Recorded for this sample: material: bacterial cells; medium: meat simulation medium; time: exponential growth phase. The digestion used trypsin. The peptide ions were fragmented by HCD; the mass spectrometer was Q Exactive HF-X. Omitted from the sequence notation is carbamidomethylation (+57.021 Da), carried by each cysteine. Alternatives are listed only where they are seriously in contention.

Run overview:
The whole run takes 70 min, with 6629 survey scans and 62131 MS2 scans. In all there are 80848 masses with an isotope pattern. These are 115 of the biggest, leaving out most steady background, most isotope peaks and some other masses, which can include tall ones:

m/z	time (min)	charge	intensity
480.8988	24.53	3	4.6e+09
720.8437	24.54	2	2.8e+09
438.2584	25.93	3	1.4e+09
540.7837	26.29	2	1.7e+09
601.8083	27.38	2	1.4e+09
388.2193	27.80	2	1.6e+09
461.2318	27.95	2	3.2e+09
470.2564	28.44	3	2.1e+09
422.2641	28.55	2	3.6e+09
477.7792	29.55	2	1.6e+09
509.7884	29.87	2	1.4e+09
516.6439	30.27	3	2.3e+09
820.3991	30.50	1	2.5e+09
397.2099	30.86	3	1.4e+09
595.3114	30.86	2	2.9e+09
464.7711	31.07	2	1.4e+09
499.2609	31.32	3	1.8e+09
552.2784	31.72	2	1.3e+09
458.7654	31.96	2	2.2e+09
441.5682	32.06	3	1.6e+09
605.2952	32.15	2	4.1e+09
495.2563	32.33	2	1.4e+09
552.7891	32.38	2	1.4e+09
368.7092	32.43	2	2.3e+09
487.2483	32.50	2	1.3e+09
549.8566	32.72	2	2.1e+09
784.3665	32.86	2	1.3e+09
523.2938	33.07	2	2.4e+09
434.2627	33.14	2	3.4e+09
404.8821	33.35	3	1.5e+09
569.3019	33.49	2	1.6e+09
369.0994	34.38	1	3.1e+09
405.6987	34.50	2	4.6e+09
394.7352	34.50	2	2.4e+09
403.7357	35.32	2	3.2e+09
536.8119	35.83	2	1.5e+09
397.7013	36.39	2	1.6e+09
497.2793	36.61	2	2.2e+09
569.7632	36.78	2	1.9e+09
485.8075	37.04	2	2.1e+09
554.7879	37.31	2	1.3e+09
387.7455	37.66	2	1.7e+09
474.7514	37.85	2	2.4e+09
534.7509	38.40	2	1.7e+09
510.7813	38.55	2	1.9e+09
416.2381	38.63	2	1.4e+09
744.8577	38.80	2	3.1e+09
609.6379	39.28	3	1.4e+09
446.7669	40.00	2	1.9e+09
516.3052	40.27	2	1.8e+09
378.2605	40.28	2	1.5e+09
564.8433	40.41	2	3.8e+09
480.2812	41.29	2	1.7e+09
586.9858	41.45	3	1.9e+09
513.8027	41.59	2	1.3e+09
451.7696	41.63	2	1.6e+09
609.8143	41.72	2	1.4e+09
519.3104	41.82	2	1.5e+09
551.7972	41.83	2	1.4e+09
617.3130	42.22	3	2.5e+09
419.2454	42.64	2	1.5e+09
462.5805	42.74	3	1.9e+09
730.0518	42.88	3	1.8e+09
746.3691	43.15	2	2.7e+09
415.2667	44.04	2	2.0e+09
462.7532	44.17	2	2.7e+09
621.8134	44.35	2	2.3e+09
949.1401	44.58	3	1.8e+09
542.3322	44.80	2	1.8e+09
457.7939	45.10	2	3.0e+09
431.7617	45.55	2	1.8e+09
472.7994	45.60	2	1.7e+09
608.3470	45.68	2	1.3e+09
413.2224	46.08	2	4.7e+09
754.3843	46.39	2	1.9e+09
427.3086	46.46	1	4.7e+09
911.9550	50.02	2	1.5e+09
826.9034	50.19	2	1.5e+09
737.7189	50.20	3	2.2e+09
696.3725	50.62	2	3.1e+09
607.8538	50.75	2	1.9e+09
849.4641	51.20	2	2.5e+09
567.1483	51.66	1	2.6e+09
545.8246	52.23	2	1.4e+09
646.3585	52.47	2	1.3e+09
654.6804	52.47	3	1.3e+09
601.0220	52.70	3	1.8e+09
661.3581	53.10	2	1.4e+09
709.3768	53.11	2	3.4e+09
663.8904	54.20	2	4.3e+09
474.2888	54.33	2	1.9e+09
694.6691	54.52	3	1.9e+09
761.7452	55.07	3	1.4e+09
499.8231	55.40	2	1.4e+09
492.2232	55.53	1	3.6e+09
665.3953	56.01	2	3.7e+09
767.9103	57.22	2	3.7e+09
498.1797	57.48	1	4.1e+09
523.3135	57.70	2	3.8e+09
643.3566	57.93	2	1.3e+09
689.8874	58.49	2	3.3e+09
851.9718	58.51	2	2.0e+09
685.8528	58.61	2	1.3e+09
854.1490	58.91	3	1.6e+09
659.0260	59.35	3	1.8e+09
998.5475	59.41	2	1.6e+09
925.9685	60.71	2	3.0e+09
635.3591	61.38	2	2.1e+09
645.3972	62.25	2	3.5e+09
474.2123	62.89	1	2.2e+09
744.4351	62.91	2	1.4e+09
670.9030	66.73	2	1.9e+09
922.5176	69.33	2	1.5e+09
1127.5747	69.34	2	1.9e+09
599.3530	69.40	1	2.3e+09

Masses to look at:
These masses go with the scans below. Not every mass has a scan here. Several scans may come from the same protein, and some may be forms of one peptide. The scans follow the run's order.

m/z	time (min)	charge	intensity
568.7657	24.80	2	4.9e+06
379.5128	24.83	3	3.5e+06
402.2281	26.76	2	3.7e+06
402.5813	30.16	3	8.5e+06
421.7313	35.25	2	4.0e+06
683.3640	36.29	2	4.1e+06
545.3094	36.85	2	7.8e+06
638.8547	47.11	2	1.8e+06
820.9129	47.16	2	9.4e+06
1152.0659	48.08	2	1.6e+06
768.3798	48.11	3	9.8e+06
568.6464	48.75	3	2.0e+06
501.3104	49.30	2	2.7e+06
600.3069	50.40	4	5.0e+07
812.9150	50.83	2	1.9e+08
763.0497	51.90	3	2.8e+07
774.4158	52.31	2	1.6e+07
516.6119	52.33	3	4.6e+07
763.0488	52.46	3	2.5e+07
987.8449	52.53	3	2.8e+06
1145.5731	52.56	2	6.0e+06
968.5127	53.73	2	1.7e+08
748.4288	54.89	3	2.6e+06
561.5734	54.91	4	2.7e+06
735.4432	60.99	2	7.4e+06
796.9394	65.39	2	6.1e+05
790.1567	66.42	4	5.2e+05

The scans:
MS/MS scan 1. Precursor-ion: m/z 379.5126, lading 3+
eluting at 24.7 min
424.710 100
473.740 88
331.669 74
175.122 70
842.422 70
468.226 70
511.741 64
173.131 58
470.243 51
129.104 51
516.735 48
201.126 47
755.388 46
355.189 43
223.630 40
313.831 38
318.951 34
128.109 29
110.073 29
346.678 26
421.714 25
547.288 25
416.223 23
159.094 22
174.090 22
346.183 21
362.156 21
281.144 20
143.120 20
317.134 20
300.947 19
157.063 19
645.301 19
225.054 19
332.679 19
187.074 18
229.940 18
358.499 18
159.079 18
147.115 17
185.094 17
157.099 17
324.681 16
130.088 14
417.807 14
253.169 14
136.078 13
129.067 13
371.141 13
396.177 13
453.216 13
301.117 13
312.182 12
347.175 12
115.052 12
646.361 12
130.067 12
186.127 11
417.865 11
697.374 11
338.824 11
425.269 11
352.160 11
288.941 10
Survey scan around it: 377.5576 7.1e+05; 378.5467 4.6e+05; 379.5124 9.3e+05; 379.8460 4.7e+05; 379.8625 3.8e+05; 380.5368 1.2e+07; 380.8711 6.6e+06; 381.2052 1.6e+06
Candidate: NSSWTDRDR
ID confidence: secure, 99%
Marked peaks: 159.094 [W immonium], 174.090 [a(2)], 175.122 [y(1)], 223.630 [y(3)++], 281.144 [y(4)++], 331.669 [y(5)++], 424.710 [y(6)++], 468.226 [y(7)++], 511.741 [y(8)++], 645.301 [y(5)-NH3]

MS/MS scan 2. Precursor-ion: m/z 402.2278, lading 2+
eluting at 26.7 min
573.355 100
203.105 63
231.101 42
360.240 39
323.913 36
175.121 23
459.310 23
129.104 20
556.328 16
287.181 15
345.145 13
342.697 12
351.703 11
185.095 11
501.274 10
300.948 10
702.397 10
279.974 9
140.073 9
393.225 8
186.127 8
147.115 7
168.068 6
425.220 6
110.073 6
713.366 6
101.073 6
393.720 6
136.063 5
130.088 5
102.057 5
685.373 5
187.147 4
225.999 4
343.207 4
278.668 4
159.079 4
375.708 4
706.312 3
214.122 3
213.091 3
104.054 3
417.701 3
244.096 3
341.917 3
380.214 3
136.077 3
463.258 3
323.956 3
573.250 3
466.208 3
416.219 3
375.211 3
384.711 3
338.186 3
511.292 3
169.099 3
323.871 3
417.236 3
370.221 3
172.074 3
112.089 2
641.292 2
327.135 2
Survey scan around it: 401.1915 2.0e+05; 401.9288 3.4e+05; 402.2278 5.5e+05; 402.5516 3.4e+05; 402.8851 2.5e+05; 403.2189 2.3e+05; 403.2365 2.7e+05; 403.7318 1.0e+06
Candidate: TENVGKR
ID confidence: secure, 98%
Marked peaks: 102.057 [E immonium], 112.089 [R-NH3 immonium], 175.121 [y(1)], 186.127 [GK internal], 203.105 [a(2)], 213.091 [b(2)-H2O], 214.122 [NV internal], 231.101 [b(2)], 244.096 [EN internal], 278.668 [y(5)-NH3++], 287.181 [y(5)++], 327.135 [b(3)-H2O], 342.697 [y(6)-H2O++], 345.145 [b(3)], 351.703 [y(6)++], 360.240 [y(3)], 393.225 [prec-H2O++], 459.310 [y(4)], 556.328 [y(5)-NH3], 573.355 [y(5)], 685.373 [y(6)-NH3], 702.397 [y(6)]

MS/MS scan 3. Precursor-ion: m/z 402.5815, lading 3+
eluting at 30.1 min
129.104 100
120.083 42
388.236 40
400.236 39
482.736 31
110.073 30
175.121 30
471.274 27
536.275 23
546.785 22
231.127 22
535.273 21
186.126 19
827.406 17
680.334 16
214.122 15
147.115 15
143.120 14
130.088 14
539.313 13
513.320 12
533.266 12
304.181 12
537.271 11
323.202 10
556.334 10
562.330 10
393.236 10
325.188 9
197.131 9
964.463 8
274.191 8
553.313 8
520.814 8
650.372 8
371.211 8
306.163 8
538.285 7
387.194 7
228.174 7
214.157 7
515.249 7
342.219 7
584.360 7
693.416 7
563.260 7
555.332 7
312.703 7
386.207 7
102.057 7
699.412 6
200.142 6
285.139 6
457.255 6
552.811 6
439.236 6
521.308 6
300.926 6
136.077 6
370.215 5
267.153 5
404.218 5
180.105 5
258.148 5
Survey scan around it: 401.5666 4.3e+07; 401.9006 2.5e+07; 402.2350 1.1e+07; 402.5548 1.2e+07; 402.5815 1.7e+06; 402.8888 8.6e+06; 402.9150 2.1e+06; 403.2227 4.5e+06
Candidate: KVNITHLPQR
ID confidence: secure, 99%
Marked peaks: 110.073 [H immonium], 175.121 [y(1)], 228.174 [b(2)], 325.188 [b(3)-NH3], 342.219 [b(3)], 400.236 [y(3)], 513.320 [y(4)], 539.313 [y(9)++], 650.372 [y(5)], 693.416 [b(6)]

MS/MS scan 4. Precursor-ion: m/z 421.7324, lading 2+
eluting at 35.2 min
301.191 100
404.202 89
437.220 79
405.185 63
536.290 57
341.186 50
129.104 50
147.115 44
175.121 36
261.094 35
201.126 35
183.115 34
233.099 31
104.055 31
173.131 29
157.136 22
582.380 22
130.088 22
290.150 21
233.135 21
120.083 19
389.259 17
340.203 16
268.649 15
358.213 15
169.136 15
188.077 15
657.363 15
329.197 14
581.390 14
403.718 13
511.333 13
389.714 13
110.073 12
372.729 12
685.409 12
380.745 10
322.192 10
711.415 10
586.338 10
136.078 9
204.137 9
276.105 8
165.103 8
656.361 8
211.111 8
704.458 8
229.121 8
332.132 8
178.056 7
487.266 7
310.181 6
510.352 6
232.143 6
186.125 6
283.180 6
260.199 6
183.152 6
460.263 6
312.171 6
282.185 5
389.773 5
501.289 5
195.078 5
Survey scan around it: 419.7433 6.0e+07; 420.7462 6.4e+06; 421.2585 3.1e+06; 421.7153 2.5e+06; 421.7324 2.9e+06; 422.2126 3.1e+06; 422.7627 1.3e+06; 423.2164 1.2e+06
Candidate: MEAPIPGK
ID confidence: secure, 99%
Marked peaks: 104.055 [M immonium], 129.104 [y(1)-H2O], 130.088 [y(1)-NH3], 147.115 [y(1)], 186.125 [y(2)-H2O], 204.137 [y(2)], 233.099 [a(2)], 261.094 [b(2)], 282.185 [API internal], 283.180 [y(3)-H2O], 301.191 [y(3)], 332.132 [b(3)], 511.333 [y(5)], 711.415 [y(7)]

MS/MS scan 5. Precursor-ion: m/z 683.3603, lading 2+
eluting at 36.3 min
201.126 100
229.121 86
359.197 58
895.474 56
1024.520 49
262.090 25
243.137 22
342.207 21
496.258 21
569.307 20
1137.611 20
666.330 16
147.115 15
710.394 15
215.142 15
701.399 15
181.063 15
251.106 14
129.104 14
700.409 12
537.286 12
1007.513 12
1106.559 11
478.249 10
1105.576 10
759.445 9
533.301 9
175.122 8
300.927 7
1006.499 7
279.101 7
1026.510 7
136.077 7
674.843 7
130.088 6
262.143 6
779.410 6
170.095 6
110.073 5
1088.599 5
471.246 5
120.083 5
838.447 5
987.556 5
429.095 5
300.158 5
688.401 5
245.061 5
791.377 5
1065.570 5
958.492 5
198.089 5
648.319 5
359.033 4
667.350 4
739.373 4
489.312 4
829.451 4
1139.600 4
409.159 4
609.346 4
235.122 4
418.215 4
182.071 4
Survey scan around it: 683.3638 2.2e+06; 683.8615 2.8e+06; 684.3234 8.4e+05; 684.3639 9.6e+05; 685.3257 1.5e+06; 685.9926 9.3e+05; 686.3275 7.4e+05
Candidate: DIIEGQTIHPDK
ID confidence: probable, 90%
Marked peaks: 110.073 [H immonium], 129.104 [y(1)-H2O], 130.088 [y(1)-NH3], 147.115 [y(1)], 201.126 [a(2)], 215.142 [TI internal], 229.121 [b(2)], 235.122 [HP internal], 243.137 [IE internal], 262.143 [y(2)], 300.158 [IEG internal], 342.207 [b(3)], 359.197 [y(3)], 478.249 [y(4)-H2O], 496.258 [y(4)], 569.307 [y(10)++], 609.346 [y(5)], 674.843 [prec-NH3++], 710.394 [y(6)], 739.373 [b(7)-H2O], 838.447 [y(7)], 895.474 [y(8)], 1024.520 [y(9)], 1137.611 [y(10)]
Apparently also in the isolation window: NM(ox)FEEPNQTIK [z=2] - 262.090 [b(2)], 409.159 [b(3)], 489.312 [y(4)], 700.409 [y(6)], 829.451 [y(7)], 958.492 [y(8)]

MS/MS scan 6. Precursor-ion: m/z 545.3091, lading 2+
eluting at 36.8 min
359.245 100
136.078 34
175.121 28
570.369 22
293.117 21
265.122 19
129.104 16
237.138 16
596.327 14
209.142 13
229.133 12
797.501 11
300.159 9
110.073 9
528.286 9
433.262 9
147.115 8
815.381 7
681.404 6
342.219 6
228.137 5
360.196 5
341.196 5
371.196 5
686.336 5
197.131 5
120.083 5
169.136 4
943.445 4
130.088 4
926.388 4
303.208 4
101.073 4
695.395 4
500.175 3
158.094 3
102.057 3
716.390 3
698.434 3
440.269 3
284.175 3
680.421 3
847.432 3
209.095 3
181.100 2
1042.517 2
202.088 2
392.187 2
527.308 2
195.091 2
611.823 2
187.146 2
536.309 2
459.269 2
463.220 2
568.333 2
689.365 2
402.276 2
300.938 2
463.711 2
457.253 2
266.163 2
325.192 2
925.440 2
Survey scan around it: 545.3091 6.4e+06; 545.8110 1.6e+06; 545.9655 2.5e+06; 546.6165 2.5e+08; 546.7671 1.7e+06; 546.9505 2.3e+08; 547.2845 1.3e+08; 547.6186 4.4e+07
Candidate: YEVQPAVGVK
ID confidence: probable, 95%
Marked peaks: 101.073 [Q immonium], 102.057 [E immonium], 129.104 [y(1)-H2O], 130.088 [y(1)-NH3], 136.078 [Y immonium], 147.115 [y(1)], 228.137 [AVG internal], 265.122 [a(2)], 293.117 [b(2)], 303.208 [y(3)], 325.192 [VQP internal], 392.187 [b(3)], 402.276 [y(4)], 570.369 [y(6)], 681.404 [y(7)-NH3], 698.434 [y(7)], 797.501 [y(8)]

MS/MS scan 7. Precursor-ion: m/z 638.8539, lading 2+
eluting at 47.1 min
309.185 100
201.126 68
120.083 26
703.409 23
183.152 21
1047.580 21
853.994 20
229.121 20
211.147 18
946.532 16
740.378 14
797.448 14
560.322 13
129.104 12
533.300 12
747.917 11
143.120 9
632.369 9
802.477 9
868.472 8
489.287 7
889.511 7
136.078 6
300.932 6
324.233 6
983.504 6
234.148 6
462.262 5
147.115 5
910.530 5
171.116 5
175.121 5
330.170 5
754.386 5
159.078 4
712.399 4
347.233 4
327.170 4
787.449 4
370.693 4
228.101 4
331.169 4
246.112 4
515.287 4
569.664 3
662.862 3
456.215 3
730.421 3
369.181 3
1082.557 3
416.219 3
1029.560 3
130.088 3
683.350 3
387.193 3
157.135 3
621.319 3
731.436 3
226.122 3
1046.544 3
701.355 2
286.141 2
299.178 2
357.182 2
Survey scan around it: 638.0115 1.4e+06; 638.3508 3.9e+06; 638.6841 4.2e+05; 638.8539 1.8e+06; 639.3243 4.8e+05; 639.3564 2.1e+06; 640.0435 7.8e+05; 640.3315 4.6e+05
Candidate: DITGSVAVADLSK isolated at M+1
ID confidence: secure, 99%
Marked peaks: 129.104 [y(1)-H2O], 130.088 [y(1)-NH3], 147.115 [y(1)], 201.126 [a(2)], 228.101 [TGS-H2O internal], 229.121 [b(2)], 234.148 [y(2)], 246.112 [TGS internal], 286.141 [VAD internal], 330.170 [b(3)], 347.233 [y(3)], 357.182 [AVAD internal], 369.181 [b(4)-H2O], 387.193 [b(4)], 456.215 [b(5)-H2O], 462.262 [y(4)], 515.287 [y(5)-H2O], 533.300 [y(5)], 632.369 [y(6)], 703.409 [y(7)], 802.477 [y(8)], 889.511 [y(9)], 946.532 [y(10)], 1047.580 [y(11)]

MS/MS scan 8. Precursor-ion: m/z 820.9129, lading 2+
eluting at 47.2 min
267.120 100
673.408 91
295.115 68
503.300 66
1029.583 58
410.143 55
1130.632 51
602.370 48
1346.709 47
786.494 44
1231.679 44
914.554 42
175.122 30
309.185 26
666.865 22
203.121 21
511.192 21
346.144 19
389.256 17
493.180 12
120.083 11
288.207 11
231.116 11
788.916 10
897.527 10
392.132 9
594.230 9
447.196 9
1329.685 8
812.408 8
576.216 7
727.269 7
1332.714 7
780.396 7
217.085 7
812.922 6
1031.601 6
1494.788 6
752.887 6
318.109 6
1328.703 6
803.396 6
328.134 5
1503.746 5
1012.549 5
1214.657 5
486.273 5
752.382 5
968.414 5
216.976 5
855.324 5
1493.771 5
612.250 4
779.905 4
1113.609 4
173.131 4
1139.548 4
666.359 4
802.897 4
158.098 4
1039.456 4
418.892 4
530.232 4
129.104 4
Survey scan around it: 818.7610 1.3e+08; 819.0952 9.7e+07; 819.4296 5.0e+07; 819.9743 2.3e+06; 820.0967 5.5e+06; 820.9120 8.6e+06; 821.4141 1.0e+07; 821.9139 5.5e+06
Candidate: M(ox)FDTTDQLAVNTIR
ID confidence: secure, 99%
Marked peaks: 120.083 [F immonium], 175.122 [y(1)], 217.085 [DT internal], 231.116 [b(2)-CH4SO], 267.120 [a(2)], 288.207 [y(2)], 295.115 [b(2)], 346.144 [b(3)-CH4SO], 389.256 [y(3)], 392.132 [b(3)-H2O], 410.143 [b(3)], 447.196 [b(4)-CH4SO], 486.273 [y(4)-NH3], 493.180 [b(4)-H2O], 503.300 [y(4)], 511.192 [b(4)], 594.230 [b(5)-H2O], 602.370 [y(5)], 673.408 [y(6)], 727.269 [b(6)], 786.494 [y(7)], 788.916 [prec-CH4SO++], 855.324 [b(7)], 897.527 [y(8)-NH3], 914.554 [y(8)], 968.414 [b(8)], 1012.549 [y(9)-NH3], 1029.583 [y(9)], 1039.456 [b(9)], 1113.609 [y(10)-NH3], 1130.632 [y(10)], 1214.657 [y(11)-NH3], 1231.679 [y(11)], 1328.703 [y(12)-H2O], 1329.685 [y(12)-NH3], 1346.709 [y(12)], 1493.771 [y(13)]

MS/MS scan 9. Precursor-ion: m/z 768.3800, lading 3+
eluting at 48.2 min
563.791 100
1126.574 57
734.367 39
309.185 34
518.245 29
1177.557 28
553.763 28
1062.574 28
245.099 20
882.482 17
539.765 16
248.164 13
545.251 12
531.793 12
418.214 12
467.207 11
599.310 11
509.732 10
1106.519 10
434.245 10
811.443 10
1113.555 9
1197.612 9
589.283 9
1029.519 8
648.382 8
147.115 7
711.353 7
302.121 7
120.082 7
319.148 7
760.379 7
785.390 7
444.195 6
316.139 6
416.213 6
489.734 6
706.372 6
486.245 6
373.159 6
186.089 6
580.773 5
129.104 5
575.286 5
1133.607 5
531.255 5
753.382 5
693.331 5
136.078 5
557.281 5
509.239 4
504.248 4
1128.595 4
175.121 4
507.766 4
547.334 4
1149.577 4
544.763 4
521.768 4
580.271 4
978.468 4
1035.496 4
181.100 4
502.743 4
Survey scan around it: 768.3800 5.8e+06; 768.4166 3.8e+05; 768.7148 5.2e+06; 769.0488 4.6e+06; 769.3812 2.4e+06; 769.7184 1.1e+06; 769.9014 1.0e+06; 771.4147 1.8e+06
Candidate: ANSGHPGLPM(ox)GAAPM(ox)AYTLWTK
ID confidence: secure, 99%
Marked peaks: 129.104 [y(1)-H2O], 136.078 [Y immonium], 147.115 [y(1)], 186.089 [b(2)], 245.099 [PM(ox) internal], 248.164 [y(2)], 302.121 [PM(ox)G internal], 316.139 [APM(ox) internal], 373.159 [PM(ox)GA internal], 416.213 [b(9)++], 434.245 [y(3)], 444.195 [PM(ox)GAA internal], 467.207 [b(5)], 489.734 [b(10)++], 509.239 [b(11)-H2O++], 509.732 [b(11)-NH3++], 518.245 [b(11)++], 531.793 [y(9)-CH4SO++], 544.763 [b(12)-H2O++], 545.251 [b(12)-NH3++], 547.334 [y(4)], 553.763 [b(12)++], 563.791 [y(9)++], 580.271 [b(13)-H2O++], 580.773 [b(13)-NH3++], 589.283 [b(13)++], 599.310 [y(10)++], 648.382 [y(5)], 706.372 [a(8)], 734.367 [b(8)], 753.382 [y(14)-CH4SO++], 785.390 [y(14)++], 811.443 [y(6)], 882.482 [y(7)], 1029.519 [y(8)], 1062.574 [y(9)-CH4SO], 1106.519 [b(12)], 1113.555 [b(13)-CH4SO], 1126.574 [y(9)], 1133.607 [y(10)-CH4SO], 1177.557 [b(13)], 1197.612 [y(10)]

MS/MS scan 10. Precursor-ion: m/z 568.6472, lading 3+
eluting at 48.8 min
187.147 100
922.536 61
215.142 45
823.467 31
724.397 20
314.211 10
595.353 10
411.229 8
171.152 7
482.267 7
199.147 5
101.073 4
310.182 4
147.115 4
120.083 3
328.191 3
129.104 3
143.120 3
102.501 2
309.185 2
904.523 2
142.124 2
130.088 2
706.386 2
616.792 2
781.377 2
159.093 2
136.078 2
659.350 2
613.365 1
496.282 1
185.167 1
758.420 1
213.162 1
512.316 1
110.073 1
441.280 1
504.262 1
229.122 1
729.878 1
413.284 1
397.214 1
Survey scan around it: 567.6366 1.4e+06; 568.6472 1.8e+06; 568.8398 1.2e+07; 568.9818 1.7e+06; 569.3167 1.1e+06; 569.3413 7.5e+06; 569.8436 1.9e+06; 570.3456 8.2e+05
Candidate: RFEAYNWQHILVK
ID confidence: probable, 90%
Marked peaks: 101.073 [Q immonium], 110.073 [H immonium], 120.083 [F immonium], 129.104 [y(1)-H2O], 130.088 [y(1)-NH3], 136.078 [Y immonium], 147.115 [y(1)], 159.093 [W immonium], 504.262 [b(4)], 616.792 [b(9)++], 729.878 [b(11)++], 781.377 [b(6)]
Apparently also in the isolation window: TIVVEIATYK [z=2] - 215.142 [b(2)], 310.182 [y(2)], 314.211 [b(3)], 411.229 [y(3)], 413.284 [b(4)], 482.267 [y(4)], 595.353 [y(5)], 724.397 [y(6)], 823.467 [y(7)], 922.536 [y(8)]

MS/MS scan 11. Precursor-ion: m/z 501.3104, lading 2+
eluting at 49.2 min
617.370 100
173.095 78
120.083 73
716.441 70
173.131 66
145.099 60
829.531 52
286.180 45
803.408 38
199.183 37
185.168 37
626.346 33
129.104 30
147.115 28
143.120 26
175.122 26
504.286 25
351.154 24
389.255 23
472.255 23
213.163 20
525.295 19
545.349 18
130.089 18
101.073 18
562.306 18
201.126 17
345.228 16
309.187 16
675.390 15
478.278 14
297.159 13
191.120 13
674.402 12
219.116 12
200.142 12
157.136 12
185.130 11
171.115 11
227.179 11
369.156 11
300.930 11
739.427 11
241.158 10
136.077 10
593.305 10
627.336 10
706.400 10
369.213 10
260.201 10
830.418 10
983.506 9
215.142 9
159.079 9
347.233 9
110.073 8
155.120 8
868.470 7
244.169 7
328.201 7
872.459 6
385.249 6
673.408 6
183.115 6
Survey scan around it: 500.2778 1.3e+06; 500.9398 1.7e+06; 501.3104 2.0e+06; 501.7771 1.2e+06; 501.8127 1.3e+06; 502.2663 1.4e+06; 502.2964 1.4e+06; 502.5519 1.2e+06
Candidate: TALVIDTLR
ID confidence: secure, 99%
Marked peaks: 145.099 [a(2)], 173.095 [b(2)], 175.122 [y(1)], 286.180 [b(3)], 309.187 [y(5)++], 385.249 [b(4)], 389.255 [y(3)], 504.286 [y(4)], 617.370 [y(5)], 716.441 [y(6)], 829.531 [y(7)]

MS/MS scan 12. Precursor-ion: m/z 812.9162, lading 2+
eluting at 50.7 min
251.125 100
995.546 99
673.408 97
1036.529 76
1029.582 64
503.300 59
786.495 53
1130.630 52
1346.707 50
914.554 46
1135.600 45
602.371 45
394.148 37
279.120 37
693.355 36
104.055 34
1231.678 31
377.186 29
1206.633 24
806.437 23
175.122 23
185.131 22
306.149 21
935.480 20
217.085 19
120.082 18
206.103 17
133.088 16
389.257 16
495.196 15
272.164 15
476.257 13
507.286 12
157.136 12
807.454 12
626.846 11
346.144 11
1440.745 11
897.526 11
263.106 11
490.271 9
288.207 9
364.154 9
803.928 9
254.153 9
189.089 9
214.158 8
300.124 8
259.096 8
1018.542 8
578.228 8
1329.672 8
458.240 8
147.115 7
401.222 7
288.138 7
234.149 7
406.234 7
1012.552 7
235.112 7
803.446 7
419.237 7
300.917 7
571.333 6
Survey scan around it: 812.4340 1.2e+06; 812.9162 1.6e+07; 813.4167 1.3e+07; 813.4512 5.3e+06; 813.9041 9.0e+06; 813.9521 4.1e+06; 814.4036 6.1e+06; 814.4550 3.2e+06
Against scan 8, the neutral mass is about 15.99 Da lighter. Recurring here: that scan's y(5), y(6), y(7), y(8), y(9), y(10), y(11) and y(12). Moved by the same mass: scan 8's b(2) to 279.120, b(3) to 394.148, b(4) to 495.196.
Candidate: MFDTTDQLAVNTIR
ID confidence: secure, 99%
Marked peaks: 104.055 [M immonium], 120.082 [F immonium], 175.122 [y(1)], 189.089 [DT-CO internal], 217.085 [DT internal], 235.112 [FD-CO internal], 251.125 [a(2)], 263.106 [FD internal], 279.120 [b(2)], 288.207 [y(2)], 346.144 [FDT-H2O internal], 364.154 [FDT internal], 389.257 [y(3)], 394.148 [b(3)], 495.196 [b(4)], 503.300 [y(4)], 602.371 [y(5)], 673.408 [y(6)], 786.495 [y(7)], 897.526 [y(8)-NH3], 914.554 [y(8)], 1012.552 [y(9)-NH3], 1029.582 [y(9)], 1130.630 [y(10)], 1231.678 [y(11)], 1329.672 [y(12)-NH3], 1346.707 [y(12)]
Apparently also in the isolation window: IASFAVTELGETTASK [z=2] - 147.115 [y(1)], 185.131 [b(2)], 234.149 [y(2)], 272.164 [b(3)], 406.234 [y(4)], 419.237 [b(4)], 490.271 [b(5)], 507.286 [y(5)], 693.355 [y(7)], 806.437 [y(8)], 935.480 [y(9)], 1036.529 [y(10)], 1135.600 [y(11)], 1206.633 [y(12)], 1440.745 [y(14)]

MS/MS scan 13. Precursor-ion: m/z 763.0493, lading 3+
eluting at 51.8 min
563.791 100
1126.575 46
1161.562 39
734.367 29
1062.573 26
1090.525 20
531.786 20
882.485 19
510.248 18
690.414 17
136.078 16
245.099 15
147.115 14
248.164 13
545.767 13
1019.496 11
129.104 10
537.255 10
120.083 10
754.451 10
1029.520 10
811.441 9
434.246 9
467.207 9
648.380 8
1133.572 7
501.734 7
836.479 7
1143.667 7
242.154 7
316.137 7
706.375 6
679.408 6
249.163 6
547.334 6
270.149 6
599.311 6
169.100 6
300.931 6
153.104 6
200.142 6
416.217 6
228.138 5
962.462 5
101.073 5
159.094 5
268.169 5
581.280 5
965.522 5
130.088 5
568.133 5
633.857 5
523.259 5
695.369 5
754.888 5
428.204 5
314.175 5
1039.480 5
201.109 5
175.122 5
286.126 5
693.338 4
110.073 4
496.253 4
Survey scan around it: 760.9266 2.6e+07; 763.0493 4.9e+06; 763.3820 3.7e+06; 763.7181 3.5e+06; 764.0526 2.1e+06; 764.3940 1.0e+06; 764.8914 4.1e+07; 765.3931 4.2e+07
Compared with scan 9, this peptide measures about 15.99 Da lighter. The peaks in common include that scan's y(4), y(5), y(6), y(7), y(8), y(9), y(9)++ and y(10)++. Shifted by that mass, divided by the ion's charge: scan 9's b(11)++ to 510.248, b(12) to 1090.525, b(12)++ to 545.767, b(13) to 1161.562, b(13)++ to 581.280.
Candidate: ANSGHPGLPMGAAPM(ox)AYTLWTK
ID confidence: secure, 99%
Marked peaks: 110.073 [H immonium], 129.104 [y(1)-H2O], 130.088 [y(1)-NH3], 136.078 [Y immonium], 147.115 [y(1)], 159.094 [W immonium], 169.100 [AP internal], 245.099 [PM(ox) internal], 248.164 [y(2)], 268.169 [PGL internal], 286.126 [PMG internal], 316.137 [APM(ox) internal], 416.217 [b(9)++], 428.204 [PMGAA internal], 434.246 [y(3)], 467.207 [b(5)], 501.734 [b(11)-NH3++], 510.248 [b(11)++], 537.255 [b(12)-NH3++], 545.767 [b(12)++], 547.334 [y(4)], 563.791 [y(9)++], 581.280 [b(13)++], 599.311 [y(10)++], 648.380 [y(5)], 693.338 [PM(ox)AYTL internal], 706.375 [a(8)], 734.367 [b(8)], 811.441 [y(6)], 882.485 [y(7)], 962.462 [b(10)], 965.522 [y(8)-CH4SO], 1019.496 [b(11)], 1029.520 [y(8)], 1062.573 [y(9)-CH4SO], 1090.525 [b(12)], 1126.575 [y(9)], 1133.572 [a(13)], 1161.562 [b(13)]

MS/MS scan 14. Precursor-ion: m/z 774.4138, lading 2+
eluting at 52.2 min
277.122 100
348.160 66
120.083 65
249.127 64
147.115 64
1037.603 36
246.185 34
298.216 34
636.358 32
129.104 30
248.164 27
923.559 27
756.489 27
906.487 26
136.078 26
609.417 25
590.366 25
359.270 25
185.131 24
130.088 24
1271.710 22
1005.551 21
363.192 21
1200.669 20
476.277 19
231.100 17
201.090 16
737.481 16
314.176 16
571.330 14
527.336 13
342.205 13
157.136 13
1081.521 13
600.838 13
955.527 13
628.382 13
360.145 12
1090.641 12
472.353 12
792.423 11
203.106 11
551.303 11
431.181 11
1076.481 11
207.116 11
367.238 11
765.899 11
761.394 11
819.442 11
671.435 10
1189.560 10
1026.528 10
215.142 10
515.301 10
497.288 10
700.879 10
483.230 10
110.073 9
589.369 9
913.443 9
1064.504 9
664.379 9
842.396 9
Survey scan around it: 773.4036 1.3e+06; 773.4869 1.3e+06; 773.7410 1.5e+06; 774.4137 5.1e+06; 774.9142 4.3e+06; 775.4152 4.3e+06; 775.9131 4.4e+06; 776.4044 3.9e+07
Candidate: FEAYNWQHILVK
ID confidence: secure, 99%
Marked peaks: 110.073 [H immonium], 120.083 [F immonium], 129.104 [y(1)-H2O], 130.088 [y(1)-NH3], 136.078 [Y immonium], 147.115 [y(1)], 201.090 [EA internal], 246.185 [y(2)], 249.127 [a(2)], 277.122 [b(2)], 348.160 [b(3)], 359.270 [y(3)], 472.353 [y(4)], 600.838 [y(9)++], 609.417 [y(5)], 636.358 [y(10)++], 700.879 [y(11)++], 737.481 [y(6)], 765.899 [prec-NH3++], 923.559 [y(7)], 1037.603 [y(8)], 1076.481 [b(8)], 1189.560 [b(9)], 1200.669 [y(9)], 1271.710 [y(10)]

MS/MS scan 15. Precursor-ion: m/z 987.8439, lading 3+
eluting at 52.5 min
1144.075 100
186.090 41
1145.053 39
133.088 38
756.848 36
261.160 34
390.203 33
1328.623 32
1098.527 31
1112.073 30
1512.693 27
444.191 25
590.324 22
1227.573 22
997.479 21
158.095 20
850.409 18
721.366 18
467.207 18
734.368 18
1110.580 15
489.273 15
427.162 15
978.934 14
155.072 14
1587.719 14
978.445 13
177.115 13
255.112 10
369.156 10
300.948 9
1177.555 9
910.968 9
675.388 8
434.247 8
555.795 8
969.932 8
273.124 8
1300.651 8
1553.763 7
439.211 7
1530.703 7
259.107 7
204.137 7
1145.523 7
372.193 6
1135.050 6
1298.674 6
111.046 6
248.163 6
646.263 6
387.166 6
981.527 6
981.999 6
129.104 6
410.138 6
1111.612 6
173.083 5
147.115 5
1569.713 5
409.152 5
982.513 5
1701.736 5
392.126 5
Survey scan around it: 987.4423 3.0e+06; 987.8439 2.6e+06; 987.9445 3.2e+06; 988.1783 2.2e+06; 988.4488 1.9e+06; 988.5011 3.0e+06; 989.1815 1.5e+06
Compared with scan 9, the neutral mass is about 658.39 Da heavier. Recurring here: that scan's b(2), b(5), b(8) and b(13).
Candidate: ANSGHPGLPM(ox)GAAPMAYTLWTKHLNVNP
ID confidence: favoured, 70%
Marked peaks: 158.095 [a(2)], 186.090 [b(2)], 255.112 [b(3)-H2O], 273.124 [b(3)], 439.211 [a(5)], 467.207 [b(5)], 734.368 [b(8)], 1177.555 [b(13)]

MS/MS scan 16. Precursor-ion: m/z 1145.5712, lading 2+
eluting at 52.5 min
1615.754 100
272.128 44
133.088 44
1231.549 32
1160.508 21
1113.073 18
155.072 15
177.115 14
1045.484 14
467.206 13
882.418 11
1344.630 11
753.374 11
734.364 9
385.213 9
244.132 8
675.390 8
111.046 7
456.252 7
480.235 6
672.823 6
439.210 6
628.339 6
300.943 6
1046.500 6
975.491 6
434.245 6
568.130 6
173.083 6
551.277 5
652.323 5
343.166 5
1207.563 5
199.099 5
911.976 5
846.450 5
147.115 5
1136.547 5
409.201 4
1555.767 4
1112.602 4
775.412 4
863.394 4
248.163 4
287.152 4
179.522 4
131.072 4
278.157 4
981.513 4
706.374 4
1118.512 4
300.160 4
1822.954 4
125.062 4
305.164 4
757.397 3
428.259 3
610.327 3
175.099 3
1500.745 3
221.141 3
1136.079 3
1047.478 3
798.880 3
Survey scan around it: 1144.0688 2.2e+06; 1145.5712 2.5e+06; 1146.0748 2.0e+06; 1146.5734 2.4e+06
Candidate: ANSGHPGLPM(ox)GAAPMAYTLWTK isolated at M+3
ID confidence: outside chance, 20%
Not ruled out: ANSGHPGLPMGAAPM(ox)AYTLWTK isolated at M+3 - outside chance, 15%
The fragments leave the site open.
Marked peaks for the leading candidate: 147.115 [y(1)], 248.163 [y(2)], 434.245 [y(3)], 439.210 [a(5)], 467.206 [b(5)], 706.374 [a(8)], 734.364 [b(8)]

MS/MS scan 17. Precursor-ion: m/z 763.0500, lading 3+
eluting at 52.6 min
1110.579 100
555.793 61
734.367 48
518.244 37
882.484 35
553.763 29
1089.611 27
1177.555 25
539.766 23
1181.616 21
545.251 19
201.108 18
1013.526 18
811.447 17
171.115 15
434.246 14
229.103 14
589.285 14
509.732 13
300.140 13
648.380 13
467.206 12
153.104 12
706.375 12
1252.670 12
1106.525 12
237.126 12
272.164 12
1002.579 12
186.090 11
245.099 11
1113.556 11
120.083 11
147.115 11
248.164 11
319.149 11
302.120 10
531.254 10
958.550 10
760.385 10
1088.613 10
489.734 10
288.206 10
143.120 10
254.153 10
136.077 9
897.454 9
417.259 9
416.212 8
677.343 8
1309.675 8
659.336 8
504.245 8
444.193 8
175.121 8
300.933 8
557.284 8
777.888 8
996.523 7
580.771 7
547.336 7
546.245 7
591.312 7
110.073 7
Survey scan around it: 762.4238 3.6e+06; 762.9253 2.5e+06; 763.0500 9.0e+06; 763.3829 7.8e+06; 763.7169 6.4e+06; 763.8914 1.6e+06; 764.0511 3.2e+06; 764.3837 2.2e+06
Same precursor as scan 13. A modification may sit on another residue here, which would move the fragments between the two sites. The peaks in common include scan 13's b(9)++, y(1), y(2), y(3), y(4), y(5), y(6) and y(7).
Candidate: ANSGHPGLPM(ox)GAAPMAYTLWTK
ID confidence: secure, 98%
Marked peaks: 110.073 [H immonium], 136.077 [Y immonium], 143.120 [GL-CO internal], 147.115 [y(1)], 171.115 [GL internal], 186.090 [b(2)], 201.108 [PM-CO internal], 229.103 [PM internal], 245.099 [PM(ox) internal], 248.164 [y(2)], 300.140 [APM internal], 302.120 [PM(ox)G internal], 416.212 [b(9)++], 434.246 [y(3)], 467.206 [b(5)], 489.734 [b(10)++], 509.732 [b(11)-NH3++], 518.244 [b(11)++], 545.251 [b(12)-NH3++], 546.245 [b(6)-H2O], 547.336 [y(4)], 553.763 [b(12)++], 555.793 [y(9)++], 580.771 [b(13)-NH3++], 589.285 [b(13)++], 591.312 [y(10)++], 648.380 [y(5)], 677.343 [PMAYTL internal], 706.375 [a(8)], 734.367 [b(8)], 811.447 [y(6)], 882.484 [y(7)], 1013.526 [y(8)], 1106.525 [b(12)], 1110.579 [y(9)], 1113.556 [b(13)-CH4SO], 1177.555 [b(13)], 1181.616 [y(10)], 1309.675 [y(12)]

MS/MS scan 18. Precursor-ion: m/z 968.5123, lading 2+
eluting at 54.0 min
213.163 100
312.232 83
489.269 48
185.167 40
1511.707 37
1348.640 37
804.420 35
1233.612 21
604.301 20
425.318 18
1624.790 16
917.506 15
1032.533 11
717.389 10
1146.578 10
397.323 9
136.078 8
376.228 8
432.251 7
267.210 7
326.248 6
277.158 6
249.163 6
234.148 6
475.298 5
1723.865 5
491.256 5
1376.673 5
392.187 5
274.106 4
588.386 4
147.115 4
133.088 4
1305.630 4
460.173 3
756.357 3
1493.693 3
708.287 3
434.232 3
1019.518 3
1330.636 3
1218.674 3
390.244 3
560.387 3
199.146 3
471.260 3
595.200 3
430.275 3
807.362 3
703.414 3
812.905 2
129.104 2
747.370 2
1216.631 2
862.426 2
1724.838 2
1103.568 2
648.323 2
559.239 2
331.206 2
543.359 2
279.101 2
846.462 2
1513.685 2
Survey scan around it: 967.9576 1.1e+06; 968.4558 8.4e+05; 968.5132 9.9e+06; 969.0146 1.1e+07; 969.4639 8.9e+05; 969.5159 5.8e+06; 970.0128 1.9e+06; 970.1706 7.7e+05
Candidate: LVVLYDSNDISLDGPTSK
ID confidence: secure, 99%
Marked peaks: 129.104 [y(1)-H2O], 136.078 [Y immonium], 147.115 [y(1)], 185.167 [a(2)], 199.146 [VV internal], 213.163 [b(2)], 234.148 [y(2)], 249.163 [LY-CO internal], 277.158 [LY internal], 279.101 [YD internal], 312.232 [b(3)], 376.228 [VLY internal], 392.187 [LYD internal], 397.323 [a(4)], 425.318 [b(4)], 432.251 [y(4)], 471.260 [y(5)-H2O], 475.298 [VVLY internal], 489.269 [y(5)], 491.256 [VLYD internal], 560.387 [a(5)], 588.386 [b(5)], 604.301 [y(6)], 703.414 [b(6)], 717.389 [y(7)], 756.357 [y(14)++], 804.420 [y(8)], 812.905 [y(15)++], 917.506 [y(9)], 1019.518 [b(9)], 1032.533 [y(10)], 1146.578 [y(11)], 1233.612 [y(12)], 1330.636 [y(13)-H2O], 1348.640 [y(13)], 1493.693 [y(14)-H2O], 1511.707 [y(14)], 1624.790 [y(15)], 1723.865 [y(16)]

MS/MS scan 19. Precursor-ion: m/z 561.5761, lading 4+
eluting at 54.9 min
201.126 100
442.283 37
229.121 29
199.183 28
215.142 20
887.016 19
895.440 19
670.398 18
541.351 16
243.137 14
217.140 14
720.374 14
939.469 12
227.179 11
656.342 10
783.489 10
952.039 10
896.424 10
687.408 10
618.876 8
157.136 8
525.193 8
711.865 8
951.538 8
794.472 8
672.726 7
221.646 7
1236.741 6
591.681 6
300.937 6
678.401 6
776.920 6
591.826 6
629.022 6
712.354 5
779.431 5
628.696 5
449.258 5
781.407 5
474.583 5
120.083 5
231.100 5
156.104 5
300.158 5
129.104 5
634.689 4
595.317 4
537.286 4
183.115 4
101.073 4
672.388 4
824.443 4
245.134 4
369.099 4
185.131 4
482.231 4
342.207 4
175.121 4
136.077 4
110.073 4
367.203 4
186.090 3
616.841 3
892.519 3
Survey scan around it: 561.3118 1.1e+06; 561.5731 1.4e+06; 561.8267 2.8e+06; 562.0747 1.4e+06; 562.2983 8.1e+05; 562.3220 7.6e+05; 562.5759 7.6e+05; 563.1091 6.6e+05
Against scan 5, the neutral mass is about 877.57 Da heavier. The peaks in common include that scan's b(2) and b(3). Shifted by that mass: that scan's y(3) to 1236.741 (y(11) here).
Candidate: DIIEGQTIHPDKLLEVPLGR
ID confidence: secure, 99%
Marked peaks: 101.073 [Q immonium], 110.073 [H immonium], 175.121 [y(1)], 186.090 [GQ internal], 199.183 [II-CO internal], 201.126 [a(2)], 215.142 [TI internal], 221.646 [y(4)++], 227.179 [II internal], 229.121 [b(2)], 243.137 [IE internal], 300.158 [IEG internal], 342.207 [b(3)], 442.283 [y(4)], 449.258 [TIHP internal], 541.351 [y(5)], 591.681 [y(16)+++], 618.876 [y(11)++], 634.689 [y(17)+++], 670.398 [y(6)], 672.388 [y(18)+++], 672.726 [y(18)+++ iso1], 678.401 [y(12)-H2O++], 687.408 [y(12)++], 783.489 [y(7)], 794.472 [y(14)++], 887.016 [y(16)++], 951.538 [y(17)++], 952.039 [y(17)++ iso1], 1236.741 [y(11)]

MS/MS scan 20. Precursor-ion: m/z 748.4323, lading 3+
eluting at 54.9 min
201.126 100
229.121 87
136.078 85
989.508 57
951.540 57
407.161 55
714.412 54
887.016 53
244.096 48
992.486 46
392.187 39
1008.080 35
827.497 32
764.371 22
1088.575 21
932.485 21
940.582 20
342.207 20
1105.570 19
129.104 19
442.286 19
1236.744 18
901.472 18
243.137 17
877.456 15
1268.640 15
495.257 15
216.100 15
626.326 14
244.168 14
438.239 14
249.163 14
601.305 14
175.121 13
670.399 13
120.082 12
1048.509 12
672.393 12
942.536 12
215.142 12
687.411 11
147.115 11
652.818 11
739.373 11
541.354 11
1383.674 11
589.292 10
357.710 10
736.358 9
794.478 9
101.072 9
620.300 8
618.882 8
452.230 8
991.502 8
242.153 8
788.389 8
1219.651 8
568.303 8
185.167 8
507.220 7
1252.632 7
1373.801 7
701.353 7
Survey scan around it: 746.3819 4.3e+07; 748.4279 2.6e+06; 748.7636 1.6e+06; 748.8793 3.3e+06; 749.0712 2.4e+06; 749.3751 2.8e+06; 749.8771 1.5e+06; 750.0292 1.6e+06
Same neutral mass as scan 19, in a different charge state and at about the same time. Shared peaks include scan 19's y(6), y(11), y(11)++, y(12)++, y(14)++, y(16)++, y(17)++ and y(18)+++.
Candidate: DIIEGQTIHPDKLLEVPLGR
ID confidence: secure, 99%
Marked peaks: 101.072 [Q immonium], 175.121 [y(1)], 201.126 [a(2)], 215.142 [TI internal], 229.121 [b(2)], 243.137 [IE internal], 342.207 [b(3)], 442.286 [y(4)], 495.257 [b(9)-H2O++], 541.354 [y(5)], 601.305 [b(11)-H2O++], 618.882 [y(11)++], 670.399 [y(6)], 672.393 [y(18)+++], 687.411 [y(12)++], 739.373 [b(7)-H2O], 794.478 [y(14)++], 887.016 [y(16)++], 942.536 [y(17)-H2O++], 951.540 [y(17)++], 989.508 [b(9)-H2O], 1008.080 [y(18)++], 1236.744 [y(11)], 1373.801 [y(12)]
Apparently also in the isolation window: KIDESQSLM(ox)QQIIPEDLLK [z=3] - 147.115 [y(1)], 701.353 [b(6)], 714.412 [y(6)], 788.389 [b(7)], 827.497 [y(7)], 901.472 [b(8)], 940.582 [y(8)], 1048.509 [b(9)]

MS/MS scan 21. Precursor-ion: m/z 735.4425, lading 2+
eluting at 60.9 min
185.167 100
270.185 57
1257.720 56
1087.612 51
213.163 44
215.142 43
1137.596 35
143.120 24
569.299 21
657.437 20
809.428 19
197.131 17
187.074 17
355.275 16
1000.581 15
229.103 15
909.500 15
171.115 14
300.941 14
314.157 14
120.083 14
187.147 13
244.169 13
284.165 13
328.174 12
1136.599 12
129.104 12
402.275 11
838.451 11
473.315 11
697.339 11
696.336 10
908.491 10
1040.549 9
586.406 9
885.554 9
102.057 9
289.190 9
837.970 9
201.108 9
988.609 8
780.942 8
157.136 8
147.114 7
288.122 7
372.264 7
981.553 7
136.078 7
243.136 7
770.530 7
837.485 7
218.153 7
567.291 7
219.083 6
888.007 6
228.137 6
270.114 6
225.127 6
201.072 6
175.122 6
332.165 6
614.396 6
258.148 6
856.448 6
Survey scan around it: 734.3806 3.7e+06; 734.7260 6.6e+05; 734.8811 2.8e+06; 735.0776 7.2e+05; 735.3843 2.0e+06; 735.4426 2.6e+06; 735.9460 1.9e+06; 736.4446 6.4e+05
Candidate: IVGLSDDIALALAAK
ID confidence: secure, 99%
Marked peaks: 129.104 [y(1)-H2O], 143.120 [GL-CO internal], 147.114 [y(1)], 171.115 [GL internal], 185.167 [a(2)], 213.163 [b(2)], 218.153 [y(2)], 258.148 [GLS internal], 270.185 [b(3)], 289.190 [y(3)], 402.275 [y(4)], 473.315 [y(5)], 657.437 [y(7)], 770.530 [y(8)], 885.554 [y(9)], 1000.581 [y(10)], 1087.612 [y(11)], 1257.720 [y(13)]

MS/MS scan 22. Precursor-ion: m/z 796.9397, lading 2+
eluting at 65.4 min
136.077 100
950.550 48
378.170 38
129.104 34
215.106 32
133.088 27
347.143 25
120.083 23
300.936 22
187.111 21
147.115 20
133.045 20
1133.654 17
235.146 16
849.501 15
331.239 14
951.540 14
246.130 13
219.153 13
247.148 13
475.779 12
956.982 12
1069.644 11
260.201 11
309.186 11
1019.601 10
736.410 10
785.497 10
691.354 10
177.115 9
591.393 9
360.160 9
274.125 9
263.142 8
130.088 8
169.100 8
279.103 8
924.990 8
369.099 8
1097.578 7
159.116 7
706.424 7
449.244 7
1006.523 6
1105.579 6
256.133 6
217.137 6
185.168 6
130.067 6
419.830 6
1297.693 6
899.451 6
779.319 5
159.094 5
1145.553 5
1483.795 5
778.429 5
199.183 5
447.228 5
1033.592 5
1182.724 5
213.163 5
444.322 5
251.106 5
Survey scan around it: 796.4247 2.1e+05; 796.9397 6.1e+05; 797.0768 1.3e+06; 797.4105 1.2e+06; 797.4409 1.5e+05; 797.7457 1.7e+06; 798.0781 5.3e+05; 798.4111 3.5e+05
Candidate: SVCINGIITSILM(ox)R
ID confidence: probable, 90%
Marked peaks: 133.045 [C(cam) immonium], 159.116 [a(2)], 169.100 [b(2)-H2O], 187.111 [b(2)], 347.143 [b(3)], 736.410 [y(6)], 785.497 [y(7)-CH4SO], 849.501 [y(7)], 1019.601 [y(9)], 1069.644 [y(10)-CH4SO], 1133.654 [y(10)]
Apparently also in the isolation window: VDYVDGEKWSLM(ox)PFDFLALK [z=3] - 147.115 [y(1)], 215.106 [b(2)], 260.201 [y(2)], 331.239 [y(3)], 378.170 [b(3)], 444.322 [y(4)], 591.393 [y(5)], 706.424 [y(6)], 950.550 [y(8)], 1097.578 [y(9)], 1483.795 [y(12)]

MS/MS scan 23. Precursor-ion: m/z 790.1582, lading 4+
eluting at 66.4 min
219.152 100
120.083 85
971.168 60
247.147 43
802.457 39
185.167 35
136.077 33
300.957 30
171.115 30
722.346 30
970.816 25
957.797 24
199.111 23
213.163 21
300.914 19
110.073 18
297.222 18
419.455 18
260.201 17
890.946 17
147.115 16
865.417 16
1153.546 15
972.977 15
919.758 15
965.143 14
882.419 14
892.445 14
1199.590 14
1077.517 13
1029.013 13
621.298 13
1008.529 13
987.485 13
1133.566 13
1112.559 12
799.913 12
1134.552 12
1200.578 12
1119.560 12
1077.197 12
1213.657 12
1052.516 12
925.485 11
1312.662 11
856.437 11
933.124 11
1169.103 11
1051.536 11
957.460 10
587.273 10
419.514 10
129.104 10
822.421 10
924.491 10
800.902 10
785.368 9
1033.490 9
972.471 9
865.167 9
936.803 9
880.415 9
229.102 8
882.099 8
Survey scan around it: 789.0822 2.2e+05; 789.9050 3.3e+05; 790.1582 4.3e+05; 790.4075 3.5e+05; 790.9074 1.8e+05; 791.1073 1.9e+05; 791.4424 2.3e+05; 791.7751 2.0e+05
Candidate: FVLSAGHGSMLLYSMLHLSGYAVTMDDLK isolated at M+1
ID confidence: secure, 99%
Marked peaks: 110.073 [H immonium], 120.083 [F immonium], 129.104 [y(1)-H2O], 136.077 [Y immonium], 147.115 [y(1)], 171.115 [AV internal], 185.167 [VL-CO internal], 213.163 [VL internal], 219.152 [a(2)], 247.147 [b(2)], 260.201 [y(2)], 621.298 [y(5)], 722.346 [y(6)], 856.437 [b(9)], 880.415 [y(24)+++], 882.419 [y(16)-NH3++], 890.946 [y(16)++], 892.445 [y(8)], 933.124 [y(26)+++], 970.816 [y(27)+++], 972.471 [y(17)++], 972.977 [y(17)++ iso1], 987.485 [b(10)], 1029.013 [y(18)++], 1051.536 [b(20)++], 1112.559 [y(10)], 1199.590 [y(11)], 1213.657 [b(12)], 1312.662 [y(12)]

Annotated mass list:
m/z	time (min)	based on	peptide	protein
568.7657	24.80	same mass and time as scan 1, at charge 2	NSSWTDRDR	tkt
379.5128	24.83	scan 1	NSSWTDRDR	tkt
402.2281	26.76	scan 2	TENVGKR	tkt
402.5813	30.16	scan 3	KVNITHLPQR	DNA translocase FtsK (A0AAW9JNW0)
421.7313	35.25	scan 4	MEAPIPGK	DNA translocase FtsK (A0AAW9JNW0)
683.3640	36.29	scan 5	DIIEGQTIHPDK	DNA translocase FtsK (A0AAW9JNW0)
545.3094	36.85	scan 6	YEVQPAVGVK	DNA translocase FtsK (A0AAW9JNW0)
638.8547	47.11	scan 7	DITGSVAVADLSK isolated at M+1	DNA translocase FtsK (A0AAW9JNW0)
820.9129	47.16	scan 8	M(ox)FDTTDQLAVNTIR	tkt
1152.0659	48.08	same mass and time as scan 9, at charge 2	ANSGHPGLPM(ox)GAAPM(ox)AYTLWTK	tkt
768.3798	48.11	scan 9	ANSGHPGLPM(ox)GAAPM(ox)AYTLWTK	tkt
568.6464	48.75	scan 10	RFEAYNWQHILVK	tkt
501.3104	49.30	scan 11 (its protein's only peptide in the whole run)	TALVIDTLR	GntR family transcriptional regulator (A0AAW9K1E1) (rests on one peptide)
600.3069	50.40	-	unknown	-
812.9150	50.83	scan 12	MFDTTDQLAVNTIR	tkt
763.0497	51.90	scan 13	ANSGHPGLPMGAAPM(ox)AYTLWTK	tkt
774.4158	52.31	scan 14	FEAYNWQHILVK	tkt
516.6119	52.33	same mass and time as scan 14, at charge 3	FEAYNWQHILVK	tkt
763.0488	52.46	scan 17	ANSGHPGLPM(ox)GAAPMAYTLWTK	tkt
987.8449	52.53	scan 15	ANSGHPGLPM(ox)GAAPMAYTLWTKHLNVNP (uncertain)	a variant or close relative of tkt, if the peptide is right
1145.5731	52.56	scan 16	ANSGHPGLPM(ox)GAAPMAYTLWTK isolated at M+3 (only a guess)	tkt, if the peptide is right
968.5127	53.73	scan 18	LVVLYDSNDISLDGPTSK	tkt
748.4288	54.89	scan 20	DIIEGQTIHPDKLLEVPLGR	DNA translocase FtsK (A0AAW9JNW0)
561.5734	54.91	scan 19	DIIEGQTIHPDKLLEVPLGR	DNA translocase FtsK (A0AAW9JNW0)
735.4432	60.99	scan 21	IVGLSDDIALALAAK	DNA translocase FtsK (A0AAW9JNW0)
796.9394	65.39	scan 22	SVCINGIITSILM(ox)R	DNA translocase FtsK (A0AAW9JNW0)
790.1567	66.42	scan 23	FVLSAGHGSMLLYSMLHLSGYAVTMDDLK isolated at M+1	tkt

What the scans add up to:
- Scans 1, 2, 8, 9, 10, 12, 13, 14, 17, 18 and 23: 8 peptides of Transketolase (tkt, A0AAW9JZU0). These scans cover residues 1-14, 24-45, 53-90, 180-197 and 200-218 of its 663 residues. Scans 15 and 16 may belong here too.
- Scans 3, 4, 5, 6, 7, 19, 20, 21 and 22: 8 peptides of DNA translocase FtsK (RAK27_06535, A0AAW9JNW0). These scans cover residues 357-366, 370-384, 388-395, 414-446, 461-474 and 762-771 of its 779 residues.